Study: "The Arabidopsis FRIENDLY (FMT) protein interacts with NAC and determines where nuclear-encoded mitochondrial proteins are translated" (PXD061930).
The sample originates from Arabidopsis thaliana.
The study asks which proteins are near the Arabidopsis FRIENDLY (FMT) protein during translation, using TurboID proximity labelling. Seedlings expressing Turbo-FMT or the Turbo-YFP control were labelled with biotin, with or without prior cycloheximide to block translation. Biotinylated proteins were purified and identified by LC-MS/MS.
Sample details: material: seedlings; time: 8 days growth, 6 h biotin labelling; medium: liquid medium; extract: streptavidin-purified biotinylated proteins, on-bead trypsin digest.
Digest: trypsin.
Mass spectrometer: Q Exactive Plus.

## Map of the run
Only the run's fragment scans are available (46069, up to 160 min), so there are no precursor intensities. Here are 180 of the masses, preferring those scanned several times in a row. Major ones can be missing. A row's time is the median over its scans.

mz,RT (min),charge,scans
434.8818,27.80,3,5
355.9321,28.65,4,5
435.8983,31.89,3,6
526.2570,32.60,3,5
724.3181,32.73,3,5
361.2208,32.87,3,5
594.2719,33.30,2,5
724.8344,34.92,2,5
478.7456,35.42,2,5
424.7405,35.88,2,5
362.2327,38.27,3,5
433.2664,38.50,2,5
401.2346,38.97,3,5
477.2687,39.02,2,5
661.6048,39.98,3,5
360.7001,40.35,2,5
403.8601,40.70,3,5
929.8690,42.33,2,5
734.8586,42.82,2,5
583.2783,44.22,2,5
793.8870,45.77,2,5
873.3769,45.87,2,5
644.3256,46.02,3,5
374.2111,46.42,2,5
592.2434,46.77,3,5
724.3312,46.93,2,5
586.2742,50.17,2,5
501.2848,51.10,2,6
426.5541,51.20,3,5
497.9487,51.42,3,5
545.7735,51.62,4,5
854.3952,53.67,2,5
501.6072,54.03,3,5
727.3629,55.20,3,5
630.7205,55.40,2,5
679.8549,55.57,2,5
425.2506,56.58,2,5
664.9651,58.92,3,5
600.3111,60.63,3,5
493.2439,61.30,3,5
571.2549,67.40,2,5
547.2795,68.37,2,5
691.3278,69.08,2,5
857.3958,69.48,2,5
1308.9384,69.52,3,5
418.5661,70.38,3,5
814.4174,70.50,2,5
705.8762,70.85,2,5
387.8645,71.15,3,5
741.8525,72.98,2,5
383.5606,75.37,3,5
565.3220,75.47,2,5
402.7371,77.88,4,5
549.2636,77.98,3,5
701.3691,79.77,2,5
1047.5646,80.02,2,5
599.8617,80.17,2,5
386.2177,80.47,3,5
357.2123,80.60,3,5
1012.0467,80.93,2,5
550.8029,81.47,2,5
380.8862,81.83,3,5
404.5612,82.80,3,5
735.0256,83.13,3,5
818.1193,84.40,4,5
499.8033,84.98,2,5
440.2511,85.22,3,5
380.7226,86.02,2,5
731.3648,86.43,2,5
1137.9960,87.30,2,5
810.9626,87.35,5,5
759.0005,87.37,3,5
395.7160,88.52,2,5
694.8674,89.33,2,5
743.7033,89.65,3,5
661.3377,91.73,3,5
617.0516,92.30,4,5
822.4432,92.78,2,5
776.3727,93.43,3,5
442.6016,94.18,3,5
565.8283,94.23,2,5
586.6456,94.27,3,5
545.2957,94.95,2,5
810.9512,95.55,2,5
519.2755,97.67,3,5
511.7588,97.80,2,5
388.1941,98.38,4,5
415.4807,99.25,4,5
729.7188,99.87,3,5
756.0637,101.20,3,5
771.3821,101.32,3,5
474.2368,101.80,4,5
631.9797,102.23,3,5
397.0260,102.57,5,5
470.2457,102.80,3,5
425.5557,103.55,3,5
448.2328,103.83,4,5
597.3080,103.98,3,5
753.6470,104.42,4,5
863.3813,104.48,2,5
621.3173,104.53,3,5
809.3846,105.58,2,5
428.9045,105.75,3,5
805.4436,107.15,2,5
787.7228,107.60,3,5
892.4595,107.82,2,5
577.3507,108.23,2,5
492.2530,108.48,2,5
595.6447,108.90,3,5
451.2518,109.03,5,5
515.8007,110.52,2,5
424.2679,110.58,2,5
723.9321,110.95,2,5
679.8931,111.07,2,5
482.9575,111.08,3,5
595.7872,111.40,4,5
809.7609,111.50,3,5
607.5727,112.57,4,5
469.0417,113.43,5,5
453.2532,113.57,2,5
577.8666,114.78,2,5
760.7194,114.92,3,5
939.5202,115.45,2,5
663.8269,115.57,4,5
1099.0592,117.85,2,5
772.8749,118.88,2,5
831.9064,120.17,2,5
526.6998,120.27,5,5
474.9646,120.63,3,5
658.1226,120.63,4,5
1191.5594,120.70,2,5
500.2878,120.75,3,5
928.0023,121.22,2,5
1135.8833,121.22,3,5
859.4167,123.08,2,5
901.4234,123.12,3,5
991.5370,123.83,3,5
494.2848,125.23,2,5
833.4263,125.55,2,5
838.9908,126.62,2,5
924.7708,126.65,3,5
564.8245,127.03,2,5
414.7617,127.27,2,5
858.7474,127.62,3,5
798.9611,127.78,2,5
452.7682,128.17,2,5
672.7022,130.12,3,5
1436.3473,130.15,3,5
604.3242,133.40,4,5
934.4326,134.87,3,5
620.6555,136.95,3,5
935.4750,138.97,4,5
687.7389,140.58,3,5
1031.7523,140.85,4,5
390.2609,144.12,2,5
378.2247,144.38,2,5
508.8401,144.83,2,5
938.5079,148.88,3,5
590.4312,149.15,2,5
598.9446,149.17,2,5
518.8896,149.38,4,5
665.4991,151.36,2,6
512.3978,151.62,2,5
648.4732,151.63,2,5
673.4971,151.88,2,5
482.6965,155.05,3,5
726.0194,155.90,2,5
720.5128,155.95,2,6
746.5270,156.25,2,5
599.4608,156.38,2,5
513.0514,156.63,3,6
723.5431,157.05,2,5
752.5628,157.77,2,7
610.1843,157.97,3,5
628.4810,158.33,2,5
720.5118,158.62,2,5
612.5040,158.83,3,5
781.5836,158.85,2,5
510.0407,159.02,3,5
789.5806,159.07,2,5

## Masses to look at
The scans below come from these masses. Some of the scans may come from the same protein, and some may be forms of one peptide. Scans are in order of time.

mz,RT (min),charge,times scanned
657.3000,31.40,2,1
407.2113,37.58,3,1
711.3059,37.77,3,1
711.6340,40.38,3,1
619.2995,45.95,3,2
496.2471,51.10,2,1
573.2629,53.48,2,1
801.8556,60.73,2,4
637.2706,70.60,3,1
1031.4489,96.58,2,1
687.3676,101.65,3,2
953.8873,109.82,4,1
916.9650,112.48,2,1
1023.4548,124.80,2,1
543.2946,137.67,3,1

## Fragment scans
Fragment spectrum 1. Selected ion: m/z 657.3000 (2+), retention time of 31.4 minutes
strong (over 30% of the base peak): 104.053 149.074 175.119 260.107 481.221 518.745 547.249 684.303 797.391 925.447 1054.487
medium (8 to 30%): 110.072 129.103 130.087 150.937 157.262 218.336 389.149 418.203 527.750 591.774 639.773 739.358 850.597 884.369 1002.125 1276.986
Candidate: MQEQLHENER
Reliability: 99%
Close rivals: -
Protein: DUF7725 domain-containing protein (Q9FJC2)
Interpreted peaks:
- y1 +R, 175.119
- y3 +NE, 418.203
- y4 +E, 547.249
- y5 +H, 684.303
- y6 +L, 797.391
- y7 +Q, 925.447
- y8 +E, 1054.487
- y8²⁺, 527.750
- y9²⁺ +Q, 591.774
- b2 +MQ, 260.107
- b3 +E, 389.149
- y8-H2O²⁺, 518.745
- immonium M, 104.053
- immonium H, 110.072

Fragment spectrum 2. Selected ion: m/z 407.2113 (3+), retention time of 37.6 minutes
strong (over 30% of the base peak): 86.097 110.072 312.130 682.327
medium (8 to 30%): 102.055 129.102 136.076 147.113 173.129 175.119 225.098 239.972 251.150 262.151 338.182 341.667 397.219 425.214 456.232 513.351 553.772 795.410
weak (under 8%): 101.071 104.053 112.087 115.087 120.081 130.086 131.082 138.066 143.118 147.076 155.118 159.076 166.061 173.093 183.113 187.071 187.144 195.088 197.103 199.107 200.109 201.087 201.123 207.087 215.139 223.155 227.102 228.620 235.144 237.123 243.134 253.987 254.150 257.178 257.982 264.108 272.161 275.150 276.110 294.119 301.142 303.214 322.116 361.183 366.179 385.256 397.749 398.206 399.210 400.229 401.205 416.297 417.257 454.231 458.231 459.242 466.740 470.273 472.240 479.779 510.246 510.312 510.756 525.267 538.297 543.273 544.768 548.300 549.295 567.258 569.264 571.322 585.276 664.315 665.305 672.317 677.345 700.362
Candidate: LSSHLPEGHSR
Reliability: 99%
Close rivals: -
Protein: 26S proteasome regulatory subunit RPN13 (RPN13, O48726)
Interpreted peaks:
- y1 +R, 175.119
- y2 +S, 262.151
- y3 +H, 399.210
- y3²⁺, 200.109
- y4 +G, 456.232
- y4²⁺, 228.620
- y5 +E, 585.276
- y6 +P, 682.327
- y6²⁺, 341.667
- y7 +L, 795.410
- y7²⁺, 398.206
- y8²⁺ +H, 466.740
- y10²⁺ +SS, 553.772
- b2 +LS, 201.123
- b4 +SH, 425.214
- b5 +L, 538.297
- y5-H2O, 567.258
- y6-H2O, 664.315
- y6-NH3, 665.305
- y10-H2O²⁺, 544.768
- b2-H2O, 183.113
- a2, 173.129
- a4, 397.219
- prec-H2O³⁺, 401.205
- int. EG-CO, 159.076
- int. EG, 187.071
- int. GH, 195.088
- int. SH-CO, 197.103
- int. PE-CO, 199.107
- int. SH-H2O, 207.087
- int. HL-CO, 223.155
- int. SH, 225.098
- int. PE, 227.102
- int. HL, 251.150
- int. SSH-H2O, 294.119
- int. SSH, 312.130
- int. SHL, 338.182
- immonium L/I, 86.097
- immonium E, 102.055
- immonium H, 110.072
- immonium R-NH3, 112.087

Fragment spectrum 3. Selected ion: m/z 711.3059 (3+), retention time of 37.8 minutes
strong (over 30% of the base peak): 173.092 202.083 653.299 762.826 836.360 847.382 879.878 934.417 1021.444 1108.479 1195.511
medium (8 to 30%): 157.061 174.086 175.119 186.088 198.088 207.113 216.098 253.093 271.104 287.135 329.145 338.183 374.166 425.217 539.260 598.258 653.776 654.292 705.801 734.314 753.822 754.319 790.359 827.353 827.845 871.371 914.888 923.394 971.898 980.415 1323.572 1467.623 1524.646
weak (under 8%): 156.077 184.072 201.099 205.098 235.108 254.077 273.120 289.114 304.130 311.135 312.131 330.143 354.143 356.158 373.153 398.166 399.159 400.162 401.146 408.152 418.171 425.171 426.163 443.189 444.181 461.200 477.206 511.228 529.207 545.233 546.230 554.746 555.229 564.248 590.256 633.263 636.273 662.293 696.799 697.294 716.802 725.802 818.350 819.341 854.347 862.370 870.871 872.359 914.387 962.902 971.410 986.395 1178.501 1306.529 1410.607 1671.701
Candidate: TANSSFGGSQSSSSGHNNSYR
Reliability: 99%
Close rivals: -
Protein: ADP-ribosylation factor GTPase-activating protein AGD7 (AGD7, O80925)
Interpreted peaks:
- y1 +R, 175.119
- y2 +Y, 338.183
- y3 +S, 425.217
- y4 +N, 539.260
- y5 +N, 653.299
- y6 +H, 790.359
- y7 +G, 847.382
- y8 +S, 934.417
- y9 +S, 1021.444
- y9²⁺, 511.228
- y10 +S, 1108.479
- y10²⁺, 554.746
- y11 +S, 1195.511
- y11²⁺, 598.258
- y12 +Q, 1323.572
- y12²⁺, 662.293
- y13 +S, 1410.607
- y13²⁺, 705.801
- y14 +G, 1467.623
- y14²⁺, 734.314
- y15 +G, 1524.646
- y15²⁺, 762.826
- y16 +F, 1671.701
- y16²⁺, 836.360
- y17²⁺ +S, 879.878
- y18²⁺ +S, 923.394
- y19²⁺ +N, 980.415
- b2 +TA, 173.092
- b3 +N, 287.135
- b4 +S, 374.166
- b5 +S, 461.200
- b18²⁺, 854.347
- y5-NH3, 636.273
- y10-NH3²⁺, 546.230
- y12-NH3²⁺, 653.776
- y13-H2O²⁺, 696.799
- y13-NH3²⁺, 697.294
- y14-NH3²⁺, 725.802
- y15-H2O²⁺, 753.822
- y15-NH3²⁺, 754.319
- y16-H2O²⁺, 827.353
- y16-NH3²⁺, 827.845
- y17-H2O²⁺, 870.871
- y17-NH3²⁺, 871.371
- y18-H2O²⁺, 914.387
- y18-NH3²⁺, 914.888
- y19-H2O²⁺, 971.410
- y19-NH3²⁺, 971.898
- b4-H2O, 356.158
- b5-H2O, 443.189
- b6-H2O, 590.256
- int. NS-CO, 174.086
- int. NS-H2O, 184.072
- int. AN, 186.088
- int. SQ-H2O, 198.088
- int. NS, 202.083
- int. FG, 205.098
- int. SF-CO, 207.113
- int. SQ, 216.098
- int. SF, 235.108
- int. NSS-H2O, 271.104
- int. ANS, 273.120
- int. NSS, 289.114
- int. GGSQ, 330.143

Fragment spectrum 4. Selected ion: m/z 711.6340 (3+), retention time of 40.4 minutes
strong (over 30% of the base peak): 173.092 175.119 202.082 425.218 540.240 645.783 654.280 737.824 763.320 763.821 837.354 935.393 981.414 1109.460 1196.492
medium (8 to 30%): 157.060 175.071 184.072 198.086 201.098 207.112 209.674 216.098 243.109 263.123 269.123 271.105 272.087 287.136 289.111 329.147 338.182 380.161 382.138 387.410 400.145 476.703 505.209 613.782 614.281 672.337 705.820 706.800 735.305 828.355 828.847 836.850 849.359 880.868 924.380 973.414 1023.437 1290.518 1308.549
Against scan 3, the neutral mass is about 0.98 Da heavier. Recurring here: scan 3's b2, b3, y1, y2 and y3. Shifted by that mass: that scan's y4 to 540.240, y5 to 654.280, y8 to 935.393, y10 to 1109.460, y11 to 1196.492.
Candidate: TANSSFGGSQSSSSGHNN(deam)SYR
Reliability: 95%
Close rivals: -
Protein: ADP-ribosylation factor GTPase-activating protein AGD7 (AGD7, O80925)
Interpreted peaks:
- y1 +R, 175.119
- y2 +Y, 338.182
- y3 +S, 425.218
- y4 +N(deam), 540.240
- y5 +N, 654.280
- y8 +SGH, 935.393
- y10 +SS, 1109.460
- y11 +S, 1196.492
- y15²⁺, 763.320
- y16²⁺ +F, 836.850
- b2 +TA, 173.092
- b3 +N, 287.136
- b3-H2O, 269.123
- int. GGS-H2O, 184.072
- int. GGS, 202.082
- y15²⁺+i, 763.821

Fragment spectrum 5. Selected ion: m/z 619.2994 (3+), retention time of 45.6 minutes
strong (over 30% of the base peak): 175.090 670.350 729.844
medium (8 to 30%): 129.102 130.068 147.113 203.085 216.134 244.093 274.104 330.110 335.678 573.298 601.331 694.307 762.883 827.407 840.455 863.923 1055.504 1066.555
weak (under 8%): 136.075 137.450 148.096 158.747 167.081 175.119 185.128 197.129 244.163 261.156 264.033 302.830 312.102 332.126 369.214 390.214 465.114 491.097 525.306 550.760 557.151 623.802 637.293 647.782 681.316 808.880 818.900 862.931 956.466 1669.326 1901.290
Candidate: MAENESKPEGLPPSQGGK
Reliability: 99%
Close rivals: -
Protein: ADP-ribosylation factor GTPase-activating protein AGD7 (AGD7, O80925) (or a close relative)
Interpreted peaks:
- y1 +K, 147.113
- y3 +GG, 261.156
- y6 +PSQ, 573.298
- y7 +P, 670.350
- y7²⁺, 335.678
- y9 +GL, 840.455
- y11 +PE, 1066.555
- y15²⁺, 762.883
- y16²⁺ +E, 827.407
- y17²⁺ +A, 862.931
- b2 +MA, 203.085
- b3 +E, 332.126
- y1-H2O, 129.102
- y16-NH3²⁺, 818.900
- a2, 175.090
- int. SK, 216.134
- int. EN, 244.093

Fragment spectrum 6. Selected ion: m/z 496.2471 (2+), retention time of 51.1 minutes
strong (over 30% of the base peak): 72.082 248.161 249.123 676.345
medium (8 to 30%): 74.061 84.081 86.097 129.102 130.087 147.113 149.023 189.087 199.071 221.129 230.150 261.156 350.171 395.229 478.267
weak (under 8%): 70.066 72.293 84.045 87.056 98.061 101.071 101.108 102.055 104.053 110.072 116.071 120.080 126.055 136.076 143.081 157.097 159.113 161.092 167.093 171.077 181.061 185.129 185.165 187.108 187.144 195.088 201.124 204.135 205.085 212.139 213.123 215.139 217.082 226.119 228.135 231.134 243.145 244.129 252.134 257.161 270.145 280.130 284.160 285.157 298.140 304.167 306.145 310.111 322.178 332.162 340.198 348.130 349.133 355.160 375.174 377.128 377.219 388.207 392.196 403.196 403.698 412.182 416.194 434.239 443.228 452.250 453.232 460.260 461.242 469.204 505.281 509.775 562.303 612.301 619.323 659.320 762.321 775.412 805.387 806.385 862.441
Candidate: ESVGGGLMNK
Reliability: 99%
Close rivals: -
Protein: ADP-ribosylation factor GTPase-activating protein AGD7 (AGD7, O80925)
Interpreted peaks:
- y1 +K, 147.113
- y2 +N, 261.156
- y3 +M, 392.196
- y4 +L, 505.281
- y5 +G, 562.303
- y6 +G, 619.323
- y7 +G, 676.345
- y8 +V, 775.412
- y8²⁺, 388.207
- y9 +S, 862.441
- b2 +ES, 217.082
- y1-H2O, 129.102
- y1-NH3, 130.087
- y2-H2O, 243.145
- y2-NH3, 244.129
- y3-NH3, 375.174
- y7-NH3, 659.320
- b2-H2O, 199.071
- b3-H2O, 298.140
- b4-H2O, 355.160
- b5-H2O, 412.182
- b6-H2O, 469.204
- a1, 102.055
- a2, 189.087
- int. GGL, 228.135
- int. GGGL, 285.157
- int. GLMN, 416.194
- immonium V, 72.082
- immonium E-H2O, 84.045
- immonium K-NH3, 84.081
- immonium L/I, 86.097
- immonium N, 87.056
- immonium K, 101.108
- immonium M, 104.053

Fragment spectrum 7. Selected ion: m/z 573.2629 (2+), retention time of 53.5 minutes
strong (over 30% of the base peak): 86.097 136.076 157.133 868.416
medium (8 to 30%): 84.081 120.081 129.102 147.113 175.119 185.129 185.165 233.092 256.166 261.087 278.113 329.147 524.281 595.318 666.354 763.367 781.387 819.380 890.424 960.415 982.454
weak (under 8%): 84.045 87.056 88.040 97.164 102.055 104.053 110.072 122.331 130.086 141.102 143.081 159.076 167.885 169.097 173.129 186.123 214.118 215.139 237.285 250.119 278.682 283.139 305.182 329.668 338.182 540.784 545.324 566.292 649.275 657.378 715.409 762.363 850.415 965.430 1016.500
Candidate: YNSN(deam)AASVYR
Reliability: 99%
Close rivals: -
Protein: ADP-ribosylation factor GTPase-activating protein AGD7 (AGD7, O80925) (or a close relative)
Interpreted peaks:
- y1 +R, 175.119
- y2 +Y, 338.182
- y4 +SV, 524.281
- y5 +A, 595.318
- y6 +A, 666.354
- y7 +N(deam), 781.387
- y8 +S, 868.416
- y9 +N, 982.454
- b2 +YN, 278.113
- y7-H2O, 763.367
- y8-H2O, 850.415
- y9-NH3, 965.430
- b2-NH3, 261.087
- a2, 250.119
- int. AA, 143.081
- int. AS, 159.076
- immonium N, 87.056
- immonium Y, 136.076

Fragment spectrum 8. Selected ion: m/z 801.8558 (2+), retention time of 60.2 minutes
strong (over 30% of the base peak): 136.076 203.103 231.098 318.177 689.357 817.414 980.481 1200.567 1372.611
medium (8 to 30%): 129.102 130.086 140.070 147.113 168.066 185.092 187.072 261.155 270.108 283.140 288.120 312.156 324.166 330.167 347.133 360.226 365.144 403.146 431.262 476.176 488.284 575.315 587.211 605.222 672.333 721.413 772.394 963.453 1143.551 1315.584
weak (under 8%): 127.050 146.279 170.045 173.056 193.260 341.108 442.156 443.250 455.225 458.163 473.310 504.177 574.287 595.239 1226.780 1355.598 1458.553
Candidate: TEGN(deam)GYYQNSGIGNK
Reliability: 99%
Close rivals: -
Protein: ADP-ribosylation factor GTPase-activating protein AGD7 (AGD7, O80925)
Interpreted peaks:
- y1 +K, 147.113
- y2 +N, 261.155
- y3 +G, 318.177
- y4 +I, 431.262
- y5 +G, 488.284
- y6 +S, 575.315
- y7 +N, 689.357
- y8 +Q, 817.414
- y9 +Y, 980.481
- y10 +Y, 1143.551
- y11 +G, 1200.567
- y12 +N(deam), 1315.584
- y13 +G, 1372.611
- b2 +TE, 231.098
- b3 +G, 288.120
- b4 +N(deam), 403.146
- y1-H2O, 129.102
- y1-NH3, 130.086
- y7-NH3, 672.333
- y9-NH3, 963.453
- y13-NH3, 1355.598
- b3-H2O, 270.108
- b5-H2O, 442.156
- b6-H2O, 605.222
- a2, 203.103
- int. GN(deam), 173.056
- int. EG, 187.072
- immonium Y, 136.076

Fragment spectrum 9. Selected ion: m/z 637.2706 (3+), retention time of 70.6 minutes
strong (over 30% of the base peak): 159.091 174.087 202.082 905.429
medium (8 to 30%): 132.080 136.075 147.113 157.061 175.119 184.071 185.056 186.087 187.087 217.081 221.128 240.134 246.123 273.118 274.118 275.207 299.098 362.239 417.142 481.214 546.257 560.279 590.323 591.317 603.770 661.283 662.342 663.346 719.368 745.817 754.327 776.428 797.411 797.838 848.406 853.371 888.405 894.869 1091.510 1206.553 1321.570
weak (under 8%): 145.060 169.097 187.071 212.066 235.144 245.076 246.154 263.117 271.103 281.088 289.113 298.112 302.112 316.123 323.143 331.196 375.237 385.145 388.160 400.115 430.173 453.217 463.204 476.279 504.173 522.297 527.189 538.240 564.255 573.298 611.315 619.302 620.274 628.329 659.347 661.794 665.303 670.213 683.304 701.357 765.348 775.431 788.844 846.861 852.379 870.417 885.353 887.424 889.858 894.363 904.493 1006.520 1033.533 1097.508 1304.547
Candidate: NSNSWDDWGEENNSKK
Reliability: 99%
Close rivals: -
Protein: ADP-ribosylation factor GTPase-activating protein AGD7 (AGD7, O80925)
Interpreted peaks:
- y1 +K, 147.113
- y2 +K, 275.207
- y3 +S, 362.239
- y4 +N, 476.279
- y5 +N, 590.323
- y6 +E, 719.368
- y7 +E, 848.406
- y8 +G, 905.429
- y8²⁺, 453.217
- y9 +W, 1091.510
- y9²⁺, 546.257
- y10 +D, 1206.553
- y10²⁺, 603.770
- y11 +D, 1321.570
- y11²⁺, 661.283
- y12²⁺ +W, 754.327
- y13²⁺ +S, 797.838
- b2 +NS, 202.082
- b3 +N, 316.123
- y5-NH3, 573.298
- y6-H2O, 701.357
- y8-H2O, 887.424
- y8-NH3, 888.405
- y11-NH3, 1304.547
- y12-NH3²⁺, 745.817
- y13-H2O²⁺, 788.844
- y15-NH3²⁺, 889.858
- b2-H2O, 184.071
- b2-NH3, 185.056
- b3-H2O, 298.112
- b3-NH3, 299.098
- b4-H2O, 385.145
- a2, 174.087
- int. GE, 187.071
- int. SW-CO, 246.123
- int. SNS-H2O, 271.103
- int. SW, 274.118
- int. SNS, 289.113
- int. WD, 302.112
- int. NSW, 388.160
- int. WDD, 417.142
- int. SWDD, 504.173
- immonium W, 159.091

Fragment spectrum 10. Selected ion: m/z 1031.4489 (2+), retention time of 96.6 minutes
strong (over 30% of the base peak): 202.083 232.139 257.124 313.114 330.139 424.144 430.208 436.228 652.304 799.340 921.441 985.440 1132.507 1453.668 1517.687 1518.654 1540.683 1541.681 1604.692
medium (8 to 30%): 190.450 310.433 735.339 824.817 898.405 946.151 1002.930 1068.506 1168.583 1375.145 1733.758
Candidate: SNQQSGGGDVFSVM(ox)SEGFGR
Reliability: 99%
Close rivals: -
Protein: ADP-ribosylation factor GTPase-activating protein AGD7 (AGD7, O80925)
Interpreted peaks:
- y2 +GR, 232.139
- y4 +GF, 436.228
- y6 +SE, 652.304
- y7 +M(ox), 799.340
- y8 +V, 898.405
- y9 +S, 985.440
- y10 +F, 1132.507
- y15, 1517.687
- y16 +S, 1604.692
- b2 +SN, 202.083
- b3 +Q, 330.139
- y7-CH4SO, 735.339
- y9-CH4SO, 921.441
- y10-CH4SO, 1068.506
- y15-CH4SO, 1453.668
- b3-NH3, 313.114
- int. QQ, 257.124

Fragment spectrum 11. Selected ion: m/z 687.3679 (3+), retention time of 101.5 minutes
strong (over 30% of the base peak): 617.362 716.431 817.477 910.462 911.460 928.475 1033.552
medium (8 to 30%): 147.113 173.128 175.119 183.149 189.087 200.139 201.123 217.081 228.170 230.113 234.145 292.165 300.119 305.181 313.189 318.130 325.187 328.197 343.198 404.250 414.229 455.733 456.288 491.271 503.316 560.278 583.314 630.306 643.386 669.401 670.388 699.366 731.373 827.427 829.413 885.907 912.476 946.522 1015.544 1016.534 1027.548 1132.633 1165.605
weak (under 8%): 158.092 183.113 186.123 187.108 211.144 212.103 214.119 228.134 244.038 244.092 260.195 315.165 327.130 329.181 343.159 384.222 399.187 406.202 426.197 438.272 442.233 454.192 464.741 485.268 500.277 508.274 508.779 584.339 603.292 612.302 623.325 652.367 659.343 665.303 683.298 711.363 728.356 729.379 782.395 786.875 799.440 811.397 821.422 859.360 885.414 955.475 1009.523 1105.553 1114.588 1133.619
Candidate: VKEGGLDQTVSETVNVVASK
Reliability: 99%
Close rivals: -
Protein: ADP-ribosylation factor GTPase-activating protein AGD7 (AGD7, O80925)
Interpreted peaks:
- y1 +K, 147.113
- y2 +S, 234.145
- y3 +A, 305.181
- y4 +V, 404.250
- y5 +V, 503.316
- y6 +N, 617.362
- y7 +V, 716.431
- y8 +T, 817.477
- y9 +E, 946.522
- y10 +S, 1033.552
- y11 +V, 1132.633
- b2 +VK, 228.170
- b4 +EG, 414.229
- b6 +GL, 584.339
- b7 +D, 699.366
- b8 +Q, 827.427
- b9 +T, 928.475
- b9²⁺, 464.741
- b10 +V, 1027.548
- y10-H2O, 1015.544
- y10-NH3, 1016.534
- y10-H2O²⁺, 508.274
- b2-NH3, 211.144
- b9-H2O, 910.462
- b9-H2O²⁺, 455.733
- b10-H2O, 1009.523
- int. TV-CO, 173.128
- int. TV-H2O, 183.113
- int. VN-CO, 186.123
- int. VS, 187.108
- int. SE-CO, 189.087
- int. TV, 201.123
- int. QT-H2O, 212.103
- int. VN, 214.119
- int. SE, 217.081
- int. GGL, 228.134
- int. QT, 230.113
- int. DQ, 244.092
- int. SET-H2O, 300.119
- int. VNV, 313.189
- int. KEG, 315.165
- int. SET, 318.130
- int. QTV, 329.181
- int. GGLD, 343.159
- int. NVVA, 384.222
- y10-H2O²⁺+i, 508.779
- b9-H2O+i, 911.460

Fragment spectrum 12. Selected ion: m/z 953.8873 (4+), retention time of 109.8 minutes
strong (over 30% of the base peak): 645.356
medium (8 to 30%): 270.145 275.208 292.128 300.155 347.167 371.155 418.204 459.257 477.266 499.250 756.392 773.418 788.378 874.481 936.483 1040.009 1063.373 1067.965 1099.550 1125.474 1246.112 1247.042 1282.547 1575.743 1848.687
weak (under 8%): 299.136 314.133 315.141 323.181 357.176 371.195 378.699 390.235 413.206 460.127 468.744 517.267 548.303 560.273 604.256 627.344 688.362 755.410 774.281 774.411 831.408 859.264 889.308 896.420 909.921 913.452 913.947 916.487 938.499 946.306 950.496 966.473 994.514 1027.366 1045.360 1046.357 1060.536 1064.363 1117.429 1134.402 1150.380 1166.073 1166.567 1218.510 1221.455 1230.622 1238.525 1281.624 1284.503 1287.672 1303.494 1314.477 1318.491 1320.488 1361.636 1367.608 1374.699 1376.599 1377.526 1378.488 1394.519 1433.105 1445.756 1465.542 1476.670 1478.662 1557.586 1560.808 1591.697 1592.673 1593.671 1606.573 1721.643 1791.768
Candidate: VSTSNDDDDGGWAGWDDNDAKDDDFYYQPASDKK
Reliability: 99%
Close rivals: -
Protein: ADP-ribosylation factor GTPase-activating protein AGD7 (AGD7, O80925)
Interpreted peaks:
- y2 +KK, 275.208
- y3 +D, 390.235
- y4 +S, 477.266
- y5 +A, 548.303
- y6 +P, 645.356
- y6²⁺, 323.181
- y7 +Q, 773.418
- y8 +Y, 936.483
- y8²⁺, 468.744
- y9 +Y, 1099.550
- y11 +DF, 1361.636
- y12 +D, 1476.670
- y13 +D, 1591.697
- y18²⁺, 1067.965
- y19²⁺ +D, 1125.474
- y20²⁺ +W, 1218.510
- y21²⁺ +G, 1247.042
- y22²⁺ +A, 1282.547
- b6, 604.256
- b11, 1063.373
- b13 +WA, 1320.488
- b14 +G, 1377.526
- y4-H2O, 459.257
- y6-H2O, 627.344
- y7-H2O, 755.410
- y7-NH3, 756.392
- y7-NH3²⁺, 378.699
- y21-NH3²⁺, 1238.525
- b3-H2O, 270.145
- b4-H2O, 357.176
- b11-H2O, 1045.360
- b11-NH3, 1046.357
- b13-NH3, 1303.494
- int. YQ, 292.128
- int. PASD, 371.155
- int. PASDK, 499.250
Probable second peptide in the scan: DLAAPTDVFIDKPPTGESSTMSAAPGTGK/3 at m/z 954.47, with b3 300.155, b4 371.195, y8 688.362, y17 1575.743

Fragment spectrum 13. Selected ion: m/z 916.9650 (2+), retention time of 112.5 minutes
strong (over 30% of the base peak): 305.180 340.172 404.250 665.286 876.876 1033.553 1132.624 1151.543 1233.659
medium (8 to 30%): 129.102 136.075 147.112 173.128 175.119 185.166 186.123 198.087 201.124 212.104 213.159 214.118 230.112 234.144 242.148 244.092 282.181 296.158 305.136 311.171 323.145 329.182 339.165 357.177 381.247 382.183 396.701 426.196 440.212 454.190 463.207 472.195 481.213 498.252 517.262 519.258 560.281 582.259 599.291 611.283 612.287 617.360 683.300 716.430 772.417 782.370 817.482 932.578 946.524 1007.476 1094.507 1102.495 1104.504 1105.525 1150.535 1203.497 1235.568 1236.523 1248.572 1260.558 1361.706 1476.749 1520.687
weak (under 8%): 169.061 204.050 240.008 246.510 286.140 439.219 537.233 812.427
Against scan 11, this peptide measures about 227.17 Da lighter. Shared peaks include that scan's y3, y4, y6, y7, y8, y9, y10 and y11. Moved by the same mass: scan 11's b6 to 357.177 (b4 here), b7 to 472.195 (b5 here).
Candidate: EGGLDQTVSETVNVVASK
Reliability: 99%
Close rivals: -
Protein: ADP-ribosylation factor GTPase-activating protein AGD7 (AGD7, O80925)
Interpreted peaks:
- y1 +K, 147.112
- y2 +S, 234.144
- y3 +A, 305.180
- y4 +V, 404.250
- y6 +NV, 617.360
- y7 +V, 716.430
- y8 +T, 817.482
- y9 +E, 946.524
- y10 +S, 1033.553
- y11 +V, 1132.624
- y12 +T, 1233.659
- y13 +Q, 1361.706
- y14 +D, 1476.749
- b3 +EGG, 244.092
- b4 +L, 357.177
- b5 +D, 472.195
- y1-H2O, 129.102
- b2-H2O, 169.061
- b4-H2O, 339.165
- b5-H2O, 454.190
- b6-H2O, 582.259
- b7-H2O, 683.300
- b8-H2O, 782.370
- a4, 329.182
- int. TV-CO, 173.128
- int. VN-CO, 186.123
- int. TV, 201.124
- int. QT-H2O, 212.104
- int. VN, 214.118
- int. QT, 230.112
- int. GLD, 286.140

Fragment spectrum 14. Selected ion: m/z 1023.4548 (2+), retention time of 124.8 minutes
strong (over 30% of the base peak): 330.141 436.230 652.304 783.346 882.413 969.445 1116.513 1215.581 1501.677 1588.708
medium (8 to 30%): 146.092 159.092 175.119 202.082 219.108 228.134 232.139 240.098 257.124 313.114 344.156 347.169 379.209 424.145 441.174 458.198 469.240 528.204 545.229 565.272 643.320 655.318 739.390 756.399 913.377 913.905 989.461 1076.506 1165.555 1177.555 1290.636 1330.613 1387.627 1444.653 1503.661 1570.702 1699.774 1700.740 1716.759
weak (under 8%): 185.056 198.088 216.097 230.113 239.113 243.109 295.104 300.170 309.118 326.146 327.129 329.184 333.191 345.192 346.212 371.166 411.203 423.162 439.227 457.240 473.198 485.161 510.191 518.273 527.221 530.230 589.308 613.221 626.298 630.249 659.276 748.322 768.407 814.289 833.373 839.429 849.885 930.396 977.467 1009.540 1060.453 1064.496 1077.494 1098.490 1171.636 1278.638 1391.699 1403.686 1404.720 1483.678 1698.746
Against scan 10, the neutral mass is about 15.99 Da lighter. The peaks in common include scan 10's b2, b3, y2, y4 and y6. Shifted by that mass: scan 10's y7 to 783.346, y8 to 882.413, y9 to 969.445, y10 to 1116.513, y15 to 1501.677.
Candidate: SNQQSGGGDVFSVMSEGFGR
Reliability: 99%
Close rivals: -
Protein: ADP-ribosylation factor GTPase-activating protein AGD7 (AGD7, O80925)
Interpreted peaks:
- y1 +R, 175.119
- y2 +G, 232.139
- y3 +F, 379.209
- y4 +G, 436.230
- y5 +E, 565.272
- y6 +S, 652.304
- y7 +M, 783.346
- y8 +V, 882.413
- y9 +S, 969.445
- y10 +F, 1116.513
- y11 +V, 1215.581
- y12 +D, 1330.613
- y13 +G, 1387.627
- y14 +G, 1444.653
- y15 +G, 1501.677
- y16 +S, 1588.708
- y17 +Q, 1716.759
- b2 +SN, 202.082
- b3 +Q, 330.141
- b4 +Q, 458.198
- b5 +S, 545.229
- b7 +GG, 659.276
- b10 +GDV, 930.396
- y16-H2O, 1570.702
- y17-H2O, 1698.746
- y17-H2O²⁺, 849.885
- y18-H2O²⁺, 913.905
- b2-NH3, 185.056
- b3-NH3, 313.114
- b4-NH3, 441.174
- b5-H2O, 527.221
- b5-NH3, 528.204
- b9-NH3, 814.289
- int. QS-H2O, 198.088
- int. QS, 216.097
- int. NQ, 243.109
- int. QQ, 257.124
- int. QQS-H2O, 326.146
- int. QQS, 344.156
- int. NQQ, 371.166

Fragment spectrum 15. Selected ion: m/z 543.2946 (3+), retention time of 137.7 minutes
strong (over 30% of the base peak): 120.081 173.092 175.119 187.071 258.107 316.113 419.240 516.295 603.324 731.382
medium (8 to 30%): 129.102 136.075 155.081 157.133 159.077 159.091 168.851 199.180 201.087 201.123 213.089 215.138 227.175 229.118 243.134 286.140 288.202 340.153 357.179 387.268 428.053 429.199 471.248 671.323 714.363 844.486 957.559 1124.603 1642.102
Candidate: AEDILELLQSPPFR
Reliability: 99%
Close rivals: -
Protein: 26S proteasome regulatory subunit RPN13 (RPN13, O48726)
Interpreted peaks:
- y1 +R, 175.119
- y3 +PF, 419.240
- y4 +P, 516.295
- y5 +S, 603.324
- y6 +Q, 731.382
- y8 +LL, 957.559
- b2 +AE, 201.087
- b3 +D, 316.113
- b4 +I, 429.199
- b6 +LE, 671.323
- y6-NH3, 714.363
- a2, 173.092
- int. IL-CO, 199.180
- int. DI-CO, 201.123
- int. LE-CO, 215.138
- int. IL, 227.175
- int. DI, 229.118
- int. LE, 243.134
- int. EDIL, 471.248
- immonium F, 120.081

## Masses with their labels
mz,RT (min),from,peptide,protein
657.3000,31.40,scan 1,MQEQLHENER,DUF7725 domain-containing protein (Q9FJC2)
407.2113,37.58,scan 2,LSSHLPEGHSR,RPN13
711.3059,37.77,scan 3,TANSSFGGSQSSSSGHNNSYR,AGD7
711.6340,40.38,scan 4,TANSSFGGSQSSSSGHNN(deam)SYR,AGD7
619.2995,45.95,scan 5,MAENESKPEGLPPSQGGK,AGD7 (or a close relative)
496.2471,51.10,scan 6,ESVGGGLMNK,AGD7
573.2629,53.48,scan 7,YNSN(deam)AASVYR,AGD7 (or a close relative)
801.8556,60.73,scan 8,TEGN(deam)GYYQNSGIGNK,AGD7
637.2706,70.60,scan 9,NSNSWDDWGEENNSKK,AGD7
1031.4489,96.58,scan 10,SNQQSGGGDVFSVM(ox)SEGFGR,AGD7
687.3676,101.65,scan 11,VKEGGLDQTVSETVNVVASK,AGD7
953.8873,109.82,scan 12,VSTSNDDDDGGWAGWDDNDAKDDDFYYQPASDKK,AGD7
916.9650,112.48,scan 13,EGGLDQTVSETVNVVASK,AGD7
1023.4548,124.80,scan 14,SNQQSGGGDVFSVMSEGFGR,AGD7
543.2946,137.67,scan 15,AEDILELLQSPPFR,RPN13

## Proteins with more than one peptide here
- Scans 2 and 15: 2 peptides of 26S proteasome regulatory subunit RPN13 (RPN13, O48726). These scans cover residues 223-247 of its 300 residues.
- Scans 3, 4, 5, 6, 7, 8, 9, 10, 11, 12, 13 and 14: 10 peptides of ADP-ribosylation factor GTPase-activating protein AGD7 (AGD7, O80925). These scans cover residues 99-108, 128-137, 216-233, 247-266, 289-308, 348-399 and 405-438 of its 456 residues. 2 of the peptides could also come from a close relative.